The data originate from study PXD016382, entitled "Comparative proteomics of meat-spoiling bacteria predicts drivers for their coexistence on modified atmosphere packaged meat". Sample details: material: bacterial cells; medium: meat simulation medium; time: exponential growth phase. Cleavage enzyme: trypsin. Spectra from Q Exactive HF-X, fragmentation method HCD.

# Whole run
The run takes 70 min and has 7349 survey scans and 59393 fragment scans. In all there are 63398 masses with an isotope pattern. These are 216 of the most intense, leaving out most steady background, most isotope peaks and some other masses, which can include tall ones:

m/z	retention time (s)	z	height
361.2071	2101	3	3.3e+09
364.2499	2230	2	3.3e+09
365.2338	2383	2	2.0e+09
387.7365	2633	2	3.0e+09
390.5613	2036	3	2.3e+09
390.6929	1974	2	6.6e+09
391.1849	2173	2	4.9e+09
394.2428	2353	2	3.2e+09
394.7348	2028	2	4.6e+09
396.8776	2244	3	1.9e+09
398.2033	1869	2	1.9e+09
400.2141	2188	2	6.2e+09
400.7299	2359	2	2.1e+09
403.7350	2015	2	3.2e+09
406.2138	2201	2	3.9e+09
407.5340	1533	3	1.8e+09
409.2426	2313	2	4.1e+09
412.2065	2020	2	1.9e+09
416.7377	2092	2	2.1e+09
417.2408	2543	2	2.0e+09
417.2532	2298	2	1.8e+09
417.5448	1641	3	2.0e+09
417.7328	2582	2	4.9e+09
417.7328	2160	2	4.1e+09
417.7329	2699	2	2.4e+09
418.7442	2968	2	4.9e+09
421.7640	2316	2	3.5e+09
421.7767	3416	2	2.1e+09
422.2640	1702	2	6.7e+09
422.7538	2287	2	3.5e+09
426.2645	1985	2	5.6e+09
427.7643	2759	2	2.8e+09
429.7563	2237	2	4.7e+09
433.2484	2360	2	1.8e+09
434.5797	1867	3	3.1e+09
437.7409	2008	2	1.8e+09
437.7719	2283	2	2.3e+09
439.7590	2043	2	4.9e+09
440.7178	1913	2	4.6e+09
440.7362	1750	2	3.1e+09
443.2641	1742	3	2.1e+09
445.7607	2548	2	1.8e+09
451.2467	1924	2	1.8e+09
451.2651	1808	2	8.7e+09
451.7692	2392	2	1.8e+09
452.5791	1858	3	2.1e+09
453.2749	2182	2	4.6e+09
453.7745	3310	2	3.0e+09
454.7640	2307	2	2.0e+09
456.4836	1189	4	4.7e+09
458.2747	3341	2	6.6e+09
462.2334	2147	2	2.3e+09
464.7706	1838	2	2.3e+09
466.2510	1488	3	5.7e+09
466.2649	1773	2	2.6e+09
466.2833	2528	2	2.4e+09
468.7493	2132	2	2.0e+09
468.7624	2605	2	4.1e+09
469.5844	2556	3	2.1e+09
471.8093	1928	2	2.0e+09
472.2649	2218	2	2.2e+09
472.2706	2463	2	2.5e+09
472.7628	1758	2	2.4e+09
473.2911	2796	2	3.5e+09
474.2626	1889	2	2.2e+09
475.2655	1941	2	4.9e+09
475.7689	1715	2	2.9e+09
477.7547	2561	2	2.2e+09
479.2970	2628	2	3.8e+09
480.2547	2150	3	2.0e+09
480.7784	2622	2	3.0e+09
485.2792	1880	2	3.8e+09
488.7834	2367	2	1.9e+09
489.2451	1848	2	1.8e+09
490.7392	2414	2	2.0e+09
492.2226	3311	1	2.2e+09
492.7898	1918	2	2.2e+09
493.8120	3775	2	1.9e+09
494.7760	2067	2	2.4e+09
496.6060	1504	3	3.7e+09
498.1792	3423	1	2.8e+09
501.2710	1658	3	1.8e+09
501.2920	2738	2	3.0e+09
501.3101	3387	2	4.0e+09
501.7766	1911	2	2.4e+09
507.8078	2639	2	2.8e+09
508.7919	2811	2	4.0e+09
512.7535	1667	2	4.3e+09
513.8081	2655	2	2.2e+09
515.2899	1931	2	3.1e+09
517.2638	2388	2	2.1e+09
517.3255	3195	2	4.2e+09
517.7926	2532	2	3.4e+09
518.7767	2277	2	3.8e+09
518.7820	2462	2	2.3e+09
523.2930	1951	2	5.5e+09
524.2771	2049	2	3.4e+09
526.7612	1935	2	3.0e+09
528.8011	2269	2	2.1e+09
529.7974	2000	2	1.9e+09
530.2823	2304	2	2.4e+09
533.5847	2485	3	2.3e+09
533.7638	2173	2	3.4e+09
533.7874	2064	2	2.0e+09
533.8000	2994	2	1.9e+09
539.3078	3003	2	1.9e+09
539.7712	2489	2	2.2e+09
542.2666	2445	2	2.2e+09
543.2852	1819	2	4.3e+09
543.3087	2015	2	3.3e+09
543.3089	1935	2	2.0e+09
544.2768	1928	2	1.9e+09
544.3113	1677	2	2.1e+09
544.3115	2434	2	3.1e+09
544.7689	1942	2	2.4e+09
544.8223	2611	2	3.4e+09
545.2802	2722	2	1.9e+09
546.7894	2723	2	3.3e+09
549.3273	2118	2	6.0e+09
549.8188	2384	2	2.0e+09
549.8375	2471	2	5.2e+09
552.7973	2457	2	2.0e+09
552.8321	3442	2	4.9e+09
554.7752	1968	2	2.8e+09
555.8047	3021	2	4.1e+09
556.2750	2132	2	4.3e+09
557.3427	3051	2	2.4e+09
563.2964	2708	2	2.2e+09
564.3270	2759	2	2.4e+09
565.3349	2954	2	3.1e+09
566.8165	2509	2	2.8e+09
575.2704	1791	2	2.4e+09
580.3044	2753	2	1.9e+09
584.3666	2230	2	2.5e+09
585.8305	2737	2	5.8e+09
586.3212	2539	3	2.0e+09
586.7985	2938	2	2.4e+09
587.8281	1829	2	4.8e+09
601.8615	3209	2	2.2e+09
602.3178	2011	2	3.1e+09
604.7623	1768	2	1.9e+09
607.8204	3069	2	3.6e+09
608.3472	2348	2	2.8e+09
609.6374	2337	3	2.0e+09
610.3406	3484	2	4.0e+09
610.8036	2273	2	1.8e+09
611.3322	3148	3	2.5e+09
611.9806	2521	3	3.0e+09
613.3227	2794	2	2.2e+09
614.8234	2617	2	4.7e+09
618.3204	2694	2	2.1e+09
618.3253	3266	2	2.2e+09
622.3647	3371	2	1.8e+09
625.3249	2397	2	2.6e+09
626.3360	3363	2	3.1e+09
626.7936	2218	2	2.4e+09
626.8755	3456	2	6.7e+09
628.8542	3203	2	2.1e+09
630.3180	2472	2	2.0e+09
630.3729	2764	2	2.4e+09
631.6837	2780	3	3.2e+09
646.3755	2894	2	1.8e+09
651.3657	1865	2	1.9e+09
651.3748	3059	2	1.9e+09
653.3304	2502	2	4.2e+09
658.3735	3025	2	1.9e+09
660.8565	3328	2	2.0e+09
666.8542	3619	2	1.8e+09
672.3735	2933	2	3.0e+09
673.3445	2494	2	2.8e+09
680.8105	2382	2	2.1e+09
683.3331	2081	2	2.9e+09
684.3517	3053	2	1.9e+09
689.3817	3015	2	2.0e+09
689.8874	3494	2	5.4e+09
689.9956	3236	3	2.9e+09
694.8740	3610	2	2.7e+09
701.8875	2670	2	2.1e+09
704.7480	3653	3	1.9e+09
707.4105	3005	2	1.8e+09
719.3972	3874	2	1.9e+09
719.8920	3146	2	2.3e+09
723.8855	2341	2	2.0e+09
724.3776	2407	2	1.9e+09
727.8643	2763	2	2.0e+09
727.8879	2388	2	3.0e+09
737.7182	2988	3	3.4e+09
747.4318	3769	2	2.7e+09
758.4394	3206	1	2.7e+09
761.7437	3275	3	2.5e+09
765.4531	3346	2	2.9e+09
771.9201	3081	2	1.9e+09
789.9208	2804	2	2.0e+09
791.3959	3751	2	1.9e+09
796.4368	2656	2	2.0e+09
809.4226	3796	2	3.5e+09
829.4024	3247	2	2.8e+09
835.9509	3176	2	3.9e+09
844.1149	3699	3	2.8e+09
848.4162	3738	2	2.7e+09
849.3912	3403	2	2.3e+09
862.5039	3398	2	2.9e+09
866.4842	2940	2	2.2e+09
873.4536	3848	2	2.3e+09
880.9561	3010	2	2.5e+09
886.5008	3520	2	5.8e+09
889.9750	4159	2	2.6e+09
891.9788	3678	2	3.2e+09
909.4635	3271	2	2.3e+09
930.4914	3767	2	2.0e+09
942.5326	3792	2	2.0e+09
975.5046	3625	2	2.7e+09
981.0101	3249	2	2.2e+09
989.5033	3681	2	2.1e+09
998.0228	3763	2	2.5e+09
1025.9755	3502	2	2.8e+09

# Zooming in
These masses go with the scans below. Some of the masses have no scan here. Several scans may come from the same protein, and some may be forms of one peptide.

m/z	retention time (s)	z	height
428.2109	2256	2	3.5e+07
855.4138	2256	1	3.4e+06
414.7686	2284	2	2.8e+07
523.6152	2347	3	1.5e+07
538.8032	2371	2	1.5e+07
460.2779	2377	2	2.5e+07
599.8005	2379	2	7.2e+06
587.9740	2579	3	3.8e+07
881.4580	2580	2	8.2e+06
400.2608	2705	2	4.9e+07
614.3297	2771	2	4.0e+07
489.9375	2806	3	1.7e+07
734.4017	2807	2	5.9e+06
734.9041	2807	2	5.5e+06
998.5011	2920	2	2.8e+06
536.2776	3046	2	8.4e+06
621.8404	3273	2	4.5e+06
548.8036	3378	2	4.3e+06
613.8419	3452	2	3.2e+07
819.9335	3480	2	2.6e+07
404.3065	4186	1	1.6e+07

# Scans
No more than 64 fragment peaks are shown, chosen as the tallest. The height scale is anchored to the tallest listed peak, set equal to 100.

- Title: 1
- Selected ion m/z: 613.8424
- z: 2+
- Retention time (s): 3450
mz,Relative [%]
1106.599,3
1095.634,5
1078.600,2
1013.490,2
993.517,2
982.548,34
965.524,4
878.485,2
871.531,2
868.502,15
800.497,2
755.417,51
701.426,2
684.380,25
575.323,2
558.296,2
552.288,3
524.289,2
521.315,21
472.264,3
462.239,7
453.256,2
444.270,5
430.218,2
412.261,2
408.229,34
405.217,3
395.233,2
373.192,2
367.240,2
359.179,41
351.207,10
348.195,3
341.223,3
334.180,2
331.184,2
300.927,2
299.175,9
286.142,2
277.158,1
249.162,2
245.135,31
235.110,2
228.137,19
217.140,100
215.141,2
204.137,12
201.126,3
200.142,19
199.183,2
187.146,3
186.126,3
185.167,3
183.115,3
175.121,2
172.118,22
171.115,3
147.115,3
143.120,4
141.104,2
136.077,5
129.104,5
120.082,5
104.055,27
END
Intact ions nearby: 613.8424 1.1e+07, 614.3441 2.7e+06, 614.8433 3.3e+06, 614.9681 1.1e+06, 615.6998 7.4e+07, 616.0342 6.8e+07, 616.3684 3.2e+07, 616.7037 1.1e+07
Assignments:
147.115 → y1
204.137 → y2
351.207 → y3
408.229 → y4
521.315 → y5
684.380 → y6
755.417 → y7
868.502 → y8
982.548 → y9
1095.634 → y10
245.135 → b2
359.179 → b3
472.264 → b4
129.104 → y1-18
186.126 → y2-18
334.180 → y3-17
965.524 → y9-17
1078.600 → y10-17
217.140 → a2
331.184 → a3
444.270 → a4
143.120 → internal-IG-28
171.115 → internal-IG
200.142 → internal-LN-28
228.137 → internal-LN
235.110 → internal-AY
249.162 → internal-YI-28
277.158 → internal-YI
299.175 → internal-NIA
341.223 → internal-LNI
348.195 → internal-IAY
405.217 → internal-AYIG
412.261 → internal-LNIA
462.239 → internal-NIAY
104.055 → imm M
120.082 → imm F
136.077 → imm Y
Peptide candidates:
#1 MLNIAYIGFGK: confident
Protein: Aerobic energy metabolism (C122C_1226, A0A9Q3SYN5)

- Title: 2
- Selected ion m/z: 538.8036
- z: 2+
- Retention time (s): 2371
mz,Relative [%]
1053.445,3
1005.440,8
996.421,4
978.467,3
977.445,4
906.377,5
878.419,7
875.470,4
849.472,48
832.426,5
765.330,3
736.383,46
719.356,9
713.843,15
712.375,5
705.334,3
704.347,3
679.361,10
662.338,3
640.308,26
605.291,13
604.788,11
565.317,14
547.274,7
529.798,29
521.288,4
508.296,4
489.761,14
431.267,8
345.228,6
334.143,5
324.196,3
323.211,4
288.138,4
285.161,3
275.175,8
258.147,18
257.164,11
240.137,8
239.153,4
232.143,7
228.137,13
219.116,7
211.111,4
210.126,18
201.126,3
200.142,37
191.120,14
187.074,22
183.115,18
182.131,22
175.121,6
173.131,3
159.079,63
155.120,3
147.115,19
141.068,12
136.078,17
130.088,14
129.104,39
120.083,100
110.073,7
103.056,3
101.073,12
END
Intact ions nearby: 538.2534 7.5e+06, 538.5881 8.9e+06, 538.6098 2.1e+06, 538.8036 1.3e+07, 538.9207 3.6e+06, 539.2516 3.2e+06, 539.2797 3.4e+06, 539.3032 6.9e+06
Assignments:
175.121 → y1
232.143 → y2
345.228 → y3
508.296 → y4
565.317 → y5
679.361 → y6
736.383 → y7
849.472 → y8
228.137 → b2
662.338 → y6-17
719.356 → y7-17
210.126 → b2-18
211.111 → b2-17
323.211 → b3-18
324.196 → b3-17
101.073 → a1
200.142 → a2
529.798 → prec-18^2+
285.161 → internal-IGN
136.078 → imm Y
Peptide candidates:
#1 QVIGNGYLGR: confident
Protein: Aerobic energy metabolism (C122C_1226, A0A9Q3SYN5)

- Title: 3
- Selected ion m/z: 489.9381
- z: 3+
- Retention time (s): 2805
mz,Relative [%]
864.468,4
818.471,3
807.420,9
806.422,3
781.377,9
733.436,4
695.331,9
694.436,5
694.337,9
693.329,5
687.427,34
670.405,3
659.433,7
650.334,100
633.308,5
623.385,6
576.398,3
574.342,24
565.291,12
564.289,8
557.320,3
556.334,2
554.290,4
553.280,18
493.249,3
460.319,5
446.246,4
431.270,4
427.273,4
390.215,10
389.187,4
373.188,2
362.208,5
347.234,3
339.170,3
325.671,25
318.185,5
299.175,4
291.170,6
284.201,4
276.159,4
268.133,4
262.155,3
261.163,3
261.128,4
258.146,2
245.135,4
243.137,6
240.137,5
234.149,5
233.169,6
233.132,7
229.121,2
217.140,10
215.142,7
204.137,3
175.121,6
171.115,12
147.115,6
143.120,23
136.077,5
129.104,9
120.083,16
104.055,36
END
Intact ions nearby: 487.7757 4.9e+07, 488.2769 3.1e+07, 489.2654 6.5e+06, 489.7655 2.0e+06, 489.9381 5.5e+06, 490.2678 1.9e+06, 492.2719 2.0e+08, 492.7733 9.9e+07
Assignments:
175.121 → y1
262.155 → y2
390.215 → y3
553.280 → y4
650.334 → y5
325.671 → y5^2+
781.377 → y6
427.273 → b4
574.342 → b5
687.427 → b6
818.471 → b7
373.188 → y3-17
633.308 → y5-17
240.137 → b2-17
556.334 → b5-18
557.320 → b5-17
670.405 → b6-17
659.433 → a6
217.140 → internal-IM-28
233.132 → internal-PY-28
233.169 → internal-LF-28
245.135 → internal-IM
261.128 → internal-PY
261.163 → internal-LF
299.175 → internal-QGL
318.185 → internal-GLF
389.187 → internal-PYQ
431.270 → internal-GLFI
446.246 → internal-QGLF
104.055 → imm M
120.083 → imm F
136.077 → imm Y
Peptide candidates:
#1 KQGLFIMPYQSR: confident
Protein: a variant or close relative of Aerobic energy metabolism (C122C_1226, A0A9Q3SYN5)
Probably co-isolated: GLLEAMASGK, 2+, precursor 488.77. Ions: y1 147.115, b2 171.115, y2 204.137, b3 284.201, y3 291.170, y4 362.208, y5 493.249, y6 564.289, y7 693.329, y8 806.422

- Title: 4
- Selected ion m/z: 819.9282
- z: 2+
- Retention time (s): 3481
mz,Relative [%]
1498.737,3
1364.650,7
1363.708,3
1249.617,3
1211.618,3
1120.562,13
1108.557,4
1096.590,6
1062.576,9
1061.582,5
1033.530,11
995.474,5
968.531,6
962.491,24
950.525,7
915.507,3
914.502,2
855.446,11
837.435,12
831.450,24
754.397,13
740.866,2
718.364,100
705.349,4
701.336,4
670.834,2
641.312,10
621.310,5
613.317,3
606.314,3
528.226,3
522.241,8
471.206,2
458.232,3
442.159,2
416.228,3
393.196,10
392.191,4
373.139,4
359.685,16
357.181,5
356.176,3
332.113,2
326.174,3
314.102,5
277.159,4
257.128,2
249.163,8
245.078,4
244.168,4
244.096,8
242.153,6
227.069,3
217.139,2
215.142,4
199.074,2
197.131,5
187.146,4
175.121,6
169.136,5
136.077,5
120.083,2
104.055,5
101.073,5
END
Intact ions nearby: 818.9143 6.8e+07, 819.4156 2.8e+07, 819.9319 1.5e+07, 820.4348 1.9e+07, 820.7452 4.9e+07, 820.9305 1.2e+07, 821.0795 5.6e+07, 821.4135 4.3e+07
Assignments:
244.168 → y2
914.502 → y9
1061.582 → y10
277.159 → b2
1249.617 → b11-18
249.163 → a2
120.083 → imm F
136.077 → imm Y
915.507 → y9 M+1
Peptide candidates:
#1 IYDSVFDTLVNGAPK: probable
Protein: Aerobic energy metabolism (C122C_1226, A0A9Q3SYN5)

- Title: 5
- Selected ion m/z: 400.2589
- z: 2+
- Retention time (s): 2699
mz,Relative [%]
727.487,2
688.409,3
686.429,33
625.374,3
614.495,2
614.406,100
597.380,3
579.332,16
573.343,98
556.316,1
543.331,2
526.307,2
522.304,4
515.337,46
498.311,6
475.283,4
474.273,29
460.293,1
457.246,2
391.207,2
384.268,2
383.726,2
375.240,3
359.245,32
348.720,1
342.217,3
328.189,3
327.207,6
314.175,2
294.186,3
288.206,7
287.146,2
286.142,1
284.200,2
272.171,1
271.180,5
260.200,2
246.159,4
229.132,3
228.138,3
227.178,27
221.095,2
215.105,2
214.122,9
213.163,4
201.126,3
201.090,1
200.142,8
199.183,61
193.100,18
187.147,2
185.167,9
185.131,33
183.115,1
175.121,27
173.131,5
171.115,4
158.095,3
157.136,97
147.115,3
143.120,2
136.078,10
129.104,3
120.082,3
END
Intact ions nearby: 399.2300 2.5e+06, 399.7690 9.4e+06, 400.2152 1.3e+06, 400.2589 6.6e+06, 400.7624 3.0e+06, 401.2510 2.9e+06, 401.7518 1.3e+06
Assignments:
175.121 → y1
246.159 → y2
359.245 → y3
474.273 → y4
573.343 → y5
686.429 → y6
227.178 → b2
158.095 → y1-17
229.132 → y2-17
342.217 → y3-17
457.246 → y4-17
556.316 → y5-17
199.183 → a2
157.136 → internal-LA-28
185.131 → internal-LA
185.167 → internal-LV-28
213.163 → internal-LV
215.105 → internal-VD
328.189 → internal-LVD
Peptide candidates:
#1 ILVDLAR: confident
Protein: Aerobic energy metabolism (C122C_1226, A0A9Q3SYN5)

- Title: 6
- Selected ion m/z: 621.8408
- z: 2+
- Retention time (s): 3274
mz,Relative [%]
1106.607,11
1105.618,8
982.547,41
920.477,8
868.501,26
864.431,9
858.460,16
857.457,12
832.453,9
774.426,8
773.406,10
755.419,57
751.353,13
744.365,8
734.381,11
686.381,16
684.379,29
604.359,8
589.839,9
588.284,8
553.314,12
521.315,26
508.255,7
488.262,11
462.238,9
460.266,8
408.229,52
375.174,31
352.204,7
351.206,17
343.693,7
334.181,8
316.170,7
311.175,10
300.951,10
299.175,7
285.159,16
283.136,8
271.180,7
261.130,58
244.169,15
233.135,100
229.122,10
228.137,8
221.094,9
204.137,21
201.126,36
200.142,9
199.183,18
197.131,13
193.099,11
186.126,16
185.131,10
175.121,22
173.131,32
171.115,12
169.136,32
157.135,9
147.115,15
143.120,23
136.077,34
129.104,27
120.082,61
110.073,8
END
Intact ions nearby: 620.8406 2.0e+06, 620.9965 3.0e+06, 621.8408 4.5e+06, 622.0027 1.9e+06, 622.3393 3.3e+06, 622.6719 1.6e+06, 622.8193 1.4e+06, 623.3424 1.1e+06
Compared with scan 1, the neutral mass is about 16.00 Da heavier. The peaks in common include scan 1's y2, y3, y4, y5, y6, y7, y8 and y9. Shifted by that mass: that scan's b2 to 261.130, b3 to 375.174, b4 to 488.262.
Assignments:
147.115 → y1
204.137 → y2
351.206 → y3
408.229 → y4
521.315 → y5
684.379 → y6
755.419 → y7
868.501 → y8
982.547 → y9
261.130 → b2
375.174 → b3
488.262 → b4
129.104 → y1-18
186.126 → y2-18
334.181 → y3-17
197.131 → b2-64
311.175 → b3-64
233.135 → a2
460.266 → a4
589.839 → prec-64^2+
143.120 → internal-IG-28
157.135 → internal-IA-28
171.115 → internal-IG
185.131 → internal-IA
200.142 → internal-LN-28
228.137 → internal-LN
299.175 → internal-NIA
462.238 → internal-NIAY
120.082 → imm F
136.077 → imm Y
Peptide candidates:
#1 M[Oxidation]LNIAYIGFGK: confident
Protein: Aerobic energy metabolism (C122C_1226, A0A9Q3SYN5)

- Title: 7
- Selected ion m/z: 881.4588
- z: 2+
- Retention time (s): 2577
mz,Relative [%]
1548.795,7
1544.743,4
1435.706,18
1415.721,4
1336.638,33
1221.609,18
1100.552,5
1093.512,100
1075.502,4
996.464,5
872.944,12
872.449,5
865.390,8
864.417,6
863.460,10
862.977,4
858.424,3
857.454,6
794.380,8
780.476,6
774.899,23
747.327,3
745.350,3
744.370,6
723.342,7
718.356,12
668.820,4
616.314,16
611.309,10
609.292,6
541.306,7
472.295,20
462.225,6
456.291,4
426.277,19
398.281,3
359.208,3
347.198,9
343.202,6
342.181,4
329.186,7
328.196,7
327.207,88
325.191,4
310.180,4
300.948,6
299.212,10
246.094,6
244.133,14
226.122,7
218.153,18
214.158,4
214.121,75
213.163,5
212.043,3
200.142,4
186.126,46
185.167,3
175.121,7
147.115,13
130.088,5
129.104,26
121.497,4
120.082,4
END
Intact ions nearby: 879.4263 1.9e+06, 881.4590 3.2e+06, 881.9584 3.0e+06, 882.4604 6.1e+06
Assignments:
147.115 → y1
218.153 → y2
347.198 → y3
462.225 → y4
609.292 → y5
723.342 → y6
794.380 → y7
996.464 → y9
1093.512 → y10
1221.609 → y11
611.309 → y11^2+
1336.638 → y12
668.820 → y12^2+
1435.706 → y13
718.356 → y13^2+
1548.795 → y14
774.899 → y14^2+
214.121 → b2
327.207 → b3
426.277 → b4
541.306 → b5
1415.721 → b13
129.104 → y1-18
130.088 → y1-17
200.142 → y2-18
329.186 → y3-18
1075.502 → y10-18
310.180 → b3-17
186.126 → a2
299.212 → a3
398.281 → a4
872.449 → prec-18^2+
872.944 → prec-17^2+
185.167 → internal-VL-28
213.163 → internal-VL
244.133 → internal-DK
343.202 → internal-VDK
456.291 → internal-LVDK
120.082 → imm F
Peptide candidates:
#1 NVLVDKPMAANFDEAK: confident
Protein: Aerobic energy metabolism (C122C_1226, A0A9Q3SYN5)

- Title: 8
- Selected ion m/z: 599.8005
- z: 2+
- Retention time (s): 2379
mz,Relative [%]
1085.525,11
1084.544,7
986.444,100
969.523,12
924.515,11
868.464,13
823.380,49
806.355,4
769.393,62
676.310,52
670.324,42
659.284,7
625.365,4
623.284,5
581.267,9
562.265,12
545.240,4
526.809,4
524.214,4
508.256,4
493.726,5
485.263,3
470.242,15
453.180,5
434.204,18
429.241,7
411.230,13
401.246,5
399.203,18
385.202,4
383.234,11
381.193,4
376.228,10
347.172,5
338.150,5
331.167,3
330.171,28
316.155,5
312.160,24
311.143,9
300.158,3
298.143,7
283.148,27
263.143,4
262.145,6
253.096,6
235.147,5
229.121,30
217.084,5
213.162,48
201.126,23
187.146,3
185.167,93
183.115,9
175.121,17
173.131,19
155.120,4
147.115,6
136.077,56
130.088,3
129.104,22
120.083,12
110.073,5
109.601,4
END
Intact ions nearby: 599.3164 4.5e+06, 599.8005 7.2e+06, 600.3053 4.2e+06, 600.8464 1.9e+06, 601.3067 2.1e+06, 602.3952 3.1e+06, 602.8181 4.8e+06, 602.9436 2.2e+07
Assignments:
175.121 → y1
347.172 → y3
434.204 → y4
562.265 → y5
676.310 → y6
823.380 → y7
986.444 → y8
493.726 → y8^2+
213.162 → b2
376.228 → b3
545.240 → y5-17
659.284 → y6-17
806.355 → y7-17
185.167 → a2
235.147 → internal-VY-28
263.143 → internal-VY
283.148 → internal-YF-28
311.143 → internal-YF
120.083 → imm F
136.077 → imm Y
Peptide candidates:
#1 LVYFNQSGDR: probable
Protein: Aerobic energy metabolism (C122C_1226, A0A9Q3SYN5)

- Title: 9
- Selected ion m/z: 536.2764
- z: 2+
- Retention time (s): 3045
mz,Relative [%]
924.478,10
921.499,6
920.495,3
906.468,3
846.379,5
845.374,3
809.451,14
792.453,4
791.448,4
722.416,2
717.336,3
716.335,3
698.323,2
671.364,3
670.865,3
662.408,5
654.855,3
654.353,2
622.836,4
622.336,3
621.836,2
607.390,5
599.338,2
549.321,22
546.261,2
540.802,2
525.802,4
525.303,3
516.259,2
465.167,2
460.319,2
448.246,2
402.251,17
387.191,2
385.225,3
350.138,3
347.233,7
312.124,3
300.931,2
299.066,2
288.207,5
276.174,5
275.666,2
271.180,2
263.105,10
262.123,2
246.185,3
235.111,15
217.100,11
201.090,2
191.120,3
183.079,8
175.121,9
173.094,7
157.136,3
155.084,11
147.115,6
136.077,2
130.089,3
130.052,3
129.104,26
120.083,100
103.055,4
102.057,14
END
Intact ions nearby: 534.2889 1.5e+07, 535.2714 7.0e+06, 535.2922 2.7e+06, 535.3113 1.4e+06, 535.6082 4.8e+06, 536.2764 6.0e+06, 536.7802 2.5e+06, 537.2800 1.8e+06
Assignments:
147.115 → y1
246.185 → y2
347.233 → y3
460.319 → y4
607.390 → y5
722.416 → y6
809.451 → y7
924.478 → y8
263.105 → b2
350.138 → b3
465.167 → b4
129.104 → y1-18
130.089 → y1-17
906.468 → y8-18
235.111 → a2
120.083 → imm F
Peptide candidates:
#1 FDSDFLTVK: confident
Protein: Aerobic energy metabolism (C122C_1226, A0A9Q3SYN5)

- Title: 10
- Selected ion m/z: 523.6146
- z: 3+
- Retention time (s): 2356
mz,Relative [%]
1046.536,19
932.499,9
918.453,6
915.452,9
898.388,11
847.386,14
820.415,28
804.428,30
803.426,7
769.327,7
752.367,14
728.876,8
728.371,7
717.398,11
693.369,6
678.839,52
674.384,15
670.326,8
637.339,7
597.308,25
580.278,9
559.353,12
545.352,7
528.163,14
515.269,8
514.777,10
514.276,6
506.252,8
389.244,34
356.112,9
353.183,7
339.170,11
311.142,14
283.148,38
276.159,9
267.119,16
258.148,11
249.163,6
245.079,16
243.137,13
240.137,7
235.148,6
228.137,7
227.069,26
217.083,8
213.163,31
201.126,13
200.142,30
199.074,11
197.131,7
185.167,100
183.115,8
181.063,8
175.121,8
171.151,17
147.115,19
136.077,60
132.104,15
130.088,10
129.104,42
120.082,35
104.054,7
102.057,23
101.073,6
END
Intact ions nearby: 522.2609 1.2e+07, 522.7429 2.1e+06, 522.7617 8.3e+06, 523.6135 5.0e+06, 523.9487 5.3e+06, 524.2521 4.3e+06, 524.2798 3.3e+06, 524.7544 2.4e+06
Relative to scan 8, the neutral mass is about 370.24 Da heavier. Recurring here: that scan's b2. Moved by the same mass: that scan's y1 to 545.352 (y4 here), y3 to 717.398 (y6 here), y4 to 804.428 (y7 here), y5 to 932.499 (y8 here), y6 to 1046.536 (y9 here).
Assignments:
147.115 → y1
276.159 → y2
389.244 → y3
545.352 → y4
717.398 → y6
804.428 → y7
932.499 → y8
1046.536 → y9
597.308 → y10^2+
678.839 → y11^2+
728.371 → y12^2+
213.163 → b2
637.339 → b5
129.104 → y1-18
130.088 → y1-17
258.148 → y2-18
670.326 → y11-17^2+
185.167 → a2
243.137 → internal-IE
283.148 → internal-YF-28
311.142 → internal-YF
101.073 → imm Q
102.057 → imm E
120.082 → imm F
136.077 → imm Y
728.876 → y12^2+ M+1
Peptide candidates:
#1 LVYFNQSGDRIEK: confident
Protein: Aerobic energy metabolism (C122C_1226, A0A9Q3SYN5)

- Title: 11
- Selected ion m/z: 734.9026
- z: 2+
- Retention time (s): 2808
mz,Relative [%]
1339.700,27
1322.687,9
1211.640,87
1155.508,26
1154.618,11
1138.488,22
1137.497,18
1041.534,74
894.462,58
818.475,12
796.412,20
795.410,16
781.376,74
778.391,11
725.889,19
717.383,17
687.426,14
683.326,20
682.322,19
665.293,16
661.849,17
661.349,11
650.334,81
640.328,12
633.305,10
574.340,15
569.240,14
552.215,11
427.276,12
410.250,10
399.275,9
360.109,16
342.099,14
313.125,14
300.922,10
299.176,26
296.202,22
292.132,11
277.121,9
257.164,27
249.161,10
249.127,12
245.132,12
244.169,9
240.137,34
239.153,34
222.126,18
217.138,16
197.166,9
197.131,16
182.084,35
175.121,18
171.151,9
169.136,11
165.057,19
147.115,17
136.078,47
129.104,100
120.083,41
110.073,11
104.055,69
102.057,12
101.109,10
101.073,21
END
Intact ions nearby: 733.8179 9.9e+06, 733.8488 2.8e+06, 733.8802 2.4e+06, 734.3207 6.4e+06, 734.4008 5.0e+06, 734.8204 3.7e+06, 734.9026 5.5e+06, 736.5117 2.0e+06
Assignments:
175.121 → y1
650.334 → y5
781.376 → y6
894.462 → y7
1041.534 → y8
1154.618 → y9
1211.640 → y10
1339.700 → y11
257.164 → b2
427.276 → b4
574.340 → b5
687.426 → b6
818.475 → b7
633.305 → y5-17
661.349 → y11-18^2+
239.153 → b2-18
240.137 → b2-17
410.250 → b4-17
101.109 → a1
399.275 → a4
725.889 → prec-17^2+
292.132 → internal-YQ
299.176 → internal-QGL
101.073 → imm Q
104.055 → imm M
120.083 → imm F
136.078 → imm Y
661.849 → y11-18^2+ M+1
Peptide candidates:
#1 KQGLFIMPYQSR isolated at M+1: confident
Protein: a variant or close relative of Aerobic energy metabolism (C122C_1226, A0A9Q3SYN5)

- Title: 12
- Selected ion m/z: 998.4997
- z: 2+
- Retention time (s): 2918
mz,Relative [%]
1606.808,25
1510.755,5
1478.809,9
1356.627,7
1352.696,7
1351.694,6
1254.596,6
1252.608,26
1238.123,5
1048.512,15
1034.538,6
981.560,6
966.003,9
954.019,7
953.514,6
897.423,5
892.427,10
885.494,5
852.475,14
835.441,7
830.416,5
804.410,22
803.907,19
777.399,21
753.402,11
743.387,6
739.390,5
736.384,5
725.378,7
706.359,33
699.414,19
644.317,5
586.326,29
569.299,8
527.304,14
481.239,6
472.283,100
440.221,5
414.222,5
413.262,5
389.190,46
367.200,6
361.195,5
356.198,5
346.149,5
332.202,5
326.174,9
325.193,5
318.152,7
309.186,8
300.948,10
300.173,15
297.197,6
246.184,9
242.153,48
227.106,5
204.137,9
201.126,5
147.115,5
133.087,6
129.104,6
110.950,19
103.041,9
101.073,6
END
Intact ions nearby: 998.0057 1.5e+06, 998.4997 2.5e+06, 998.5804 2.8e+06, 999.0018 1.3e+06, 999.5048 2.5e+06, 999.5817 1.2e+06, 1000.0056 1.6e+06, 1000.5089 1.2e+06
Assignments:
147.115 → y1
204.137 → y2
367.200 → y3
706.359 → y6
777.399 → y7
892.427 → y8
1048.512 → y10
1252.608 → y12
1351.694 → y13
1606.808 → y16
803.907 → y16^2+
242.153 → b3
389.190 → b4
644.317 → b7
743.387 → b8
129.104 → y1-18
325.193 → b4-64
725.378 → b8-18
101.073 → a2
361.195 → a4
966.003 → prec-64^2+
318.152 → internal-GIM[Oxidation]
804.410 → y16^2+ M+1
1352.696 → y13 M+1
Peptide candidates:
#1 AGIM[Oxidation]PGTVGFGVDAPQNYGK isolated at M+1: confident
Protein: Aerobic energy metabolism (C122C_1226, A0A9Q3SYN5)

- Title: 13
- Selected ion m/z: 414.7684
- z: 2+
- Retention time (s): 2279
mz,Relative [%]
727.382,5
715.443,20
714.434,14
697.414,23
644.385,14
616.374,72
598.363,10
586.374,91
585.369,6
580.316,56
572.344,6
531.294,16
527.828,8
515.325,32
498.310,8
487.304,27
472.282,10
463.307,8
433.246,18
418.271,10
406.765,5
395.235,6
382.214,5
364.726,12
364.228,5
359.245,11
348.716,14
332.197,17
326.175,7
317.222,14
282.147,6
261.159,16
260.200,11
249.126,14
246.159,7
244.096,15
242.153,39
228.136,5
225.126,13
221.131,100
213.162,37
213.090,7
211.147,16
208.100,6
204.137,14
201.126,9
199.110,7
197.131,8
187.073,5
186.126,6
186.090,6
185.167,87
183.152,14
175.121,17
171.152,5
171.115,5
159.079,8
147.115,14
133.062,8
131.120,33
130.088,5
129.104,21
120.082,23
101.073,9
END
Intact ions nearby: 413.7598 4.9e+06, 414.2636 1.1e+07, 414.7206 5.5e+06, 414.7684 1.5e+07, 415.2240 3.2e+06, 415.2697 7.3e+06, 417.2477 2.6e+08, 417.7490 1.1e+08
Assignments:
147.115 → y1
204.137 → y2
317.222 → y3
418.271 → y4
515.325 → y5
616.374 → y6
715.443 → y7
213.162 → b2
129.104 → y1-18
130.088 → y1-17
186.126 → y2-18
201.126 → y4-17^2+
598.363 → y6-18
185.167 → a2
Peptide candidates:
#1 IVTPTLGK: confident
Protein: Aerobic energy metabolism (C122C_1226, A0A9Q3SYN5)
Probably co-isolated: LQVQLAR, 2+, precursor 414.26. Ions: y1 175.121, b2 242.153, y2 246.159, y3 359.245, y4 487.304, y5 586.374, y6 714.434

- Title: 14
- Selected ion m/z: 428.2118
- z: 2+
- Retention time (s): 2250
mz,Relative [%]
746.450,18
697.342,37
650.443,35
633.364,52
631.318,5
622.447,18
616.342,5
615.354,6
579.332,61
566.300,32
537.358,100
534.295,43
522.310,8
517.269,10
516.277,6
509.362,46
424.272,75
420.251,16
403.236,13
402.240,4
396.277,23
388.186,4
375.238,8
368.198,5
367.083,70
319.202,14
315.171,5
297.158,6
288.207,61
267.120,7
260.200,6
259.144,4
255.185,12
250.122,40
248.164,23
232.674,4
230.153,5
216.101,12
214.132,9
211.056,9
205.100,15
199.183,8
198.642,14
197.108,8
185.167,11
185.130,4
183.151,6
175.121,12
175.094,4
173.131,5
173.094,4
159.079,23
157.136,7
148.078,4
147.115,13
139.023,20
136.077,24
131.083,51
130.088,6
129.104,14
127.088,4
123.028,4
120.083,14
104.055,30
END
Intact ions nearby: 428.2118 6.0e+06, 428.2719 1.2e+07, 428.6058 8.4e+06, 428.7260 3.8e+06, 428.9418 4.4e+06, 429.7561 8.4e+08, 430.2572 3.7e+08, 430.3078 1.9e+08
Assignments:
175.121 → y1
288.207 → y2
403.236 → y3
566.300 → y4
697.342 → y5
159.079 → b2
131.083 → a2
104.055 → imm M
136.077 → imm Y
Peptide candidates:
#1 SAMYDLR: confident
Protein: Aerobic energy metabolism (C122C_1226, A0A9Q3SYN5)
Probably co-isolated: GRPIIIVNTATK, 3+, precursor 428.27. Ions: y1 147.115, b2 214.132, y2 248.164, y3 319.202, y4 420.251, b4 424.272, y5 534.295, b5 537.358, y6 633.364, b6 650.443, y7 746.450

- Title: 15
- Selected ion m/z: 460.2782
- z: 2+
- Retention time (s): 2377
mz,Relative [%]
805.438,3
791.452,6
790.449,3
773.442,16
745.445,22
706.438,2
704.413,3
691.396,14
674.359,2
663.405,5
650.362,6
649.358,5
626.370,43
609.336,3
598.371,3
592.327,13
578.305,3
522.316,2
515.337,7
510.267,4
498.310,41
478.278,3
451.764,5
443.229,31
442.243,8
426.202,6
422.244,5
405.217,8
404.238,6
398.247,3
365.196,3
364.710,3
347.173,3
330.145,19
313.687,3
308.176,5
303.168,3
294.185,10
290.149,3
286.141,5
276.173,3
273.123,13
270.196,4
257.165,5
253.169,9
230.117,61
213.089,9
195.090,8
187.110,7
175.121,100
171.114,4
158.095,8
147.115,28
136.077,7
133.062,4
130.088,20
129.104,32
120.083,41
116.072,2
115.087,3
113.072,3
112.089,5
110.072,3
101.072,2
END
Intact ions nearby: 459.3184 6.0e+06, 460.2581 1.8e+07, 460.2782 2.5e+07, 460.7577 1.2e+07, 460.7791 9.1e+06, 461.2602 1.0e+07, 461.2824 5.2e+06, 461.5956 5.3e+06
Assignments:
147.115 → y1
294.185 → y2
422.244 → y3
650.362 → y5
270.196 → b2
498.310 → b4
626.370 → b5
313.687 → b5^2+
773.442 → b6
129.104 → y1-18
130.088 → y1-17
276.173 → y2-18
404.238 → y3-18
405.217 → y3-17
253.169 → b2-17
598.371 → a5
745.445 → a6
451.764 → prec-17^2+
101.072 → imm Q
112.089 → imm R-17
120.083 → imm F
Peptide candidates:
#1 LRLDQFK: confident
Protein: Aerobic energy metabolism (C122C_1226, A0A9Q3SYN5)

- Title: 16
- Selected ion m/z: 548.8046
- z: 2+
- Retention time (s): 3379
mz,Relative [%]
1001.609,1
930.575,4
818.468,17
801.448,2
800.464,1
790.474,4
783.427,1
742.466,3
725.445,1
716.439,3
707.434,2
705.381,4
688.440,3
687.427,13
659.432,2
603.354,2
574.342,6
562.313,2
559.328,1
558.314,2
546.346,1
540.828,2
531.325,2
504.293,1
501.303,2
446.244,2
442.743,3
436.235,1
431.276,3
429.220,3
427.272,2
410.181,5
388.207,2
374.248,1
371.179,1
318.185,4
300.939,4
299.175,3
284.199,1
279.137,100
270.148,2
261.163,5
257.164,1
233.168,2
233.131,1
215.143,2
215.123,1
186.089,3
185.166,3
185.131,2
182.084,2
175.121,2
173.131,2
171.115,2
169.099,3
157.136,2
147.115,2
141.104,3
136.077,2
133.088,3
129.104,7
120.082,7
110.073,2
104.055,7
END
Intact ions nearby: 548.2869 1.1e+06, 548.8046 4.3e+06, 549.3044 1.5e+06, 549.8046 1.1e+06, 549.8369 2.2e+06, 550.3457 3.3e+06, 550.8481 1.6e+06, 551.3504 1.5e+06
Compared with scan 3, this peptide measures about 371.20 Da lighter. Recurring here: scan 3's b4, b5, b6 and b7. Moved by the same mass: that scan's y4 to 182.084 (y1 here), y5 to 279.137 (y2 here), y6 to 410.181 (y3 here).
Assignments:
182.084 → y1
279.137 → y2
410.181 → y3
783.427 → y6
257.164 → b2
427.272 → b4
574.342 → b5
687.427 → b6
818.468 → b7
800.464 → b7-18
801.448 → b7-17
546.346 → a5
659.432 → a6
790.474 → a7
171.115 → internal-GL
186.089 → internal-QG
233.168 → internal-LF-28
261.163 → internal-LF
299.175 → internal-QGL
318.185 → internal-GLF
374.248 → internal-LFI
446.244 → internal-QGLF
104.055 → imm M
120.082 → imm F
136.077 → imm Y
Peptide candidates:
#1 KQGLFIMPY: confident
Protein: a variant or close relative of Aerobic energy metabolism (C122C_1226, A0A9Q3SYN5)

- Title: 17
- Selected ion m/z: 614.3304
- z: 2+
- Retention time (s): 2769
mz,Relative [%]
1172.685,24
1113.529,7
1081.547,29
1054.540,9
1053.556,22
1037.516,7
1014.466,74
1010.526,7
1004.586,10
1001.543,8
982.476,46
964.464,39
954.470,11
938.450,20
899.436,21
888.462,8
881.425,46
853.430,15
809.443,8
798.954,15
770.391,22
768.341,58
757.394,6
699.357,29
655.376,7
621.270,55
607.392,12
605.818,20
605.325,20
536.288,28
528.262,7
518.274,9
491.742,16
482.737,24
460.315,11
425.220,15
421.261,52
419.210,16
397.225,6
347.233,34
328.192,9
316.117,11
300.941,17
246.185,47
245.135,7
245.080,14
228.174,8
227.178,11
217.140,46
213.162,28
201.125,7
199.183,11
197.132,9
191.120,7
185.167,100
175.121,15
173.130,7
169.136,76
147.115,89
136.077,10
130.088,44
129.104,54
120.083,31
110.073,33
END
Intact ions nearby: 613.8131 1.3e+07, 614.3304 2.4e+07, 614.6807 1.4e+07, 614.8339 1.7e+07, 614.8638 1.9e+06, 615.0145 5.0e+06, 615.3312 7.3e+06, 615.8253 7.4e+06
Relative to scan 9, the neutral mass is about 156.11 Da heavier. The peaks in common include scan 9's y1, y2, y3, y4, y5 and y7. Moved by the same mass: scan 9's b2 to 419.210 (b3 here), b4 to 621.270 (b5 here).
Assignments:
147.115 → y1
246.185 → y2
347.233 → y3
460.315 → y4
607.392 → y5
809.443 → y7
419.210 → b3
621.270 → b5
768.341 → b6
881.425 → b7
982.476 → b8
491.742 → b8^2+
1081.547 → b9
129.104 → y1-18
130.088 → y1-17
228.174 → y2-18
964.464 → b8-18
482.737 → b8-18^2+
853.430 → a7
1053.556 → a9
605.325 → prec-18^2+
605.818 → prec-17^2+
173.130 → internal-TV-28
201.125 → internal-TV
120.083 → imm F
Peptide candidates:
#1 RFDSDFLTVK: confident
Protein: Aerobic energy metabolism (C122C_1226, A0A9Q3SYN5)

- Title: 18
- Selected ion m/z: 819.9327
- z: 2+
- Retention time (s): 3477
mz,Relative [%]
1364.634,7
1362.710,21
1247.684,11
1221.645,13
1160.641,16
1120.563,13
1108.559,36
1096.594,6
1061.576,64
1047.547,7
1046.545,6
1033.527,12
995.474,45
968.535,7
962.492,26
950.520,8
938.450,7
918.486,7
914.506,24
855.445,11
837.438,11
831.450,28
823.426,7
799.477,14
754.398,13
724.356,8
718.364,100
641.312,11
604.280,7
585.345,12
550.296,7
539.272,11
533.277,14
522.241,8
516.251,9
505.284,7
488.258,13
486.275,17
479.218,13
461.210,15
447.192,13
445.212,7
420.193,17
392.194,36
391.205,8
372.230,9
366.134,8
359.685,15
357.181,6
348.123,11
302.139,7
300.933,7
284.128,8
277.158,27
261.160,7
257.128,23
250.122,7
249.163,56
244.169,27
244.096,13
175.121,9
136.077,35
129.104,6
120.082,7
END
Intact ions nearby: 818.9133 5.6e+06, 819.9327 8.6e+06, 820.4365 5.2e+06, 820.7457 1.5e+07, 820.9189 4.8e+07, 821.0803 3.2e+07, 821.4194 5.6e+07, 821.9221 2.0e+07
The same precursor as scan 4 and at about the same time. Recurring here: that scan's b2, y2, y9 and y10.
Assignments:
244.169 → y2
372.230 → y4
486.275 → y5
585.345 → y6
799.477 → y8
914.506 → y9
1061.576 → y10
1160.641 → y11
1247.684 → y12
1362.710 → y13
277.158 → b2
479.218 → b4
129.104 → y1-18
461.210 → b4-18
249.163 → a2
284.128 → internal-DSV-18
302.139 → internal-DSV
348.123 → internal-YDS-18
366.134 → internal-YDS
120.082 → imm F
136.077 → imm Y
Peptide candidates:
#1 IYDSVFDTLVNGAPK: confident
Protein: Aerobic energy metabolism (C122C_1226, A0A9Q3SYN5)
Probably co-isolated: AANYLIGDVNAFMNK, 2+, precursor 820.92. Ions: b3 257.128, y2 261.160, b4 420.193, b5 533.277, y4 539.272, y6 724.356, y7 823.426, y8 938.450, y9 995.474, y10 1108.559, y11 1221.645

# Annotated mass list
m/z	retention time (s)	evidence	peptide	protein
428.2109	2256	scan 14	SAMYDLR	Aerobic energy metabolism (A0A9Q3SYN5)
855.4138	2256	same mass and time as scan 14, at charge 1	SAMYDLR	Aerobic energy metabolism (A0A9Q3SYN5)
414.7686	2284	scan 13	IVTPTLGK	Aerobic energy metabolism (A0A9Q3SYN5)
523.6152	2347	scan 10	LVYFNQSGDRIEK	Aerobic energy metabolism (A0A9Q3SYN5)
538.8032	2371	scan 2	QVIGNGYLGR	Aerobic energy metabolism (A0A9Q3SYN5)
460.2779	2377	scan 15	LRLDQFK	Aerobic energy metabolism (A0A9Q3SYN5)
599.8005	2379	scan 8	LVYFNQSGDR	Aerobic energy metabolism (A0A9Q3SYN5)
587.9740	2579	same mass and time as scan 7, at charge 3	NVLVDKPMAANFDEAK	Aerobic energy metabolism (A0A9Q3SYN5)
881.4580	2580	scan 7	NVLVDKPMAANFDEAK	Aerobic energy metabolism (A0A9Q3SYN5)
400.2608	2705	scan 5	ILVDLAR	Aerobic energy metabolism (A0A9Q3SYN5)
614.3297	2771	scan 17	RFDSDFLTVK	Aerobic energy metabolism (A0A9Q3SYN5)
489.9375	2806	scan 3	KQGLFIMPYQSR	a variant or close relative of Aerobic energy metabolism (A0A9Q3SYN5)
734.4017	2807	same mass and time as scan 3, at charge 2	KQGLFIMPYQSR	a variant or close relative of Aerobic energy metabolism (A0A9Q3SYN5)
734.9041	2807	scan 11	KQGLFIMPYQSR isolated at M+1	a variant or close relative of Aerobic energy metabolism (A0A9Q3SYN5)
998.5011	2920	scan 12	AGIM[Oxidation]PGTVGFGVDAPQNYGK isolated at M+1	Aerobic energy metabolism (A0A9Q3SYN5)
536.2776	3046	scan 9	FDSDFLTVK	Aerobic energy metabolism (A0A9Q3SYN5)
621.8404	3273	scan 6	M[Oxidation]LNIAYIGFGK	Aerobic energy metabolism (A0A9Q3SYN5)
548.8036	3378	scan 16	KQGLFIMPY	a variant or close relative of Aerobic energy metabolism (A0A9Q3SYN5)
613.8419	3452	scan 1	MLNIAYIGFGK	Aerobic energy metabolism (A0A9Q3SYN5)
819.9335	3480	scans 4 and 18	IYDSVFDTLVNGAPK	Aerobic energy metabolism (A0A9Q3SYN5)
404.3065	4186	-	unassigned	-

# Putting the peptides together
- Scans 1, 2, 3, 4, 5, 6, 7, 8, 9, 10, 11, 12, 13, 14, 15, 16, 17 and 18: 15 peptides of Aerobic energy metabolism (C122C_1226, A0A9Q3SYN5) or of its close relatives.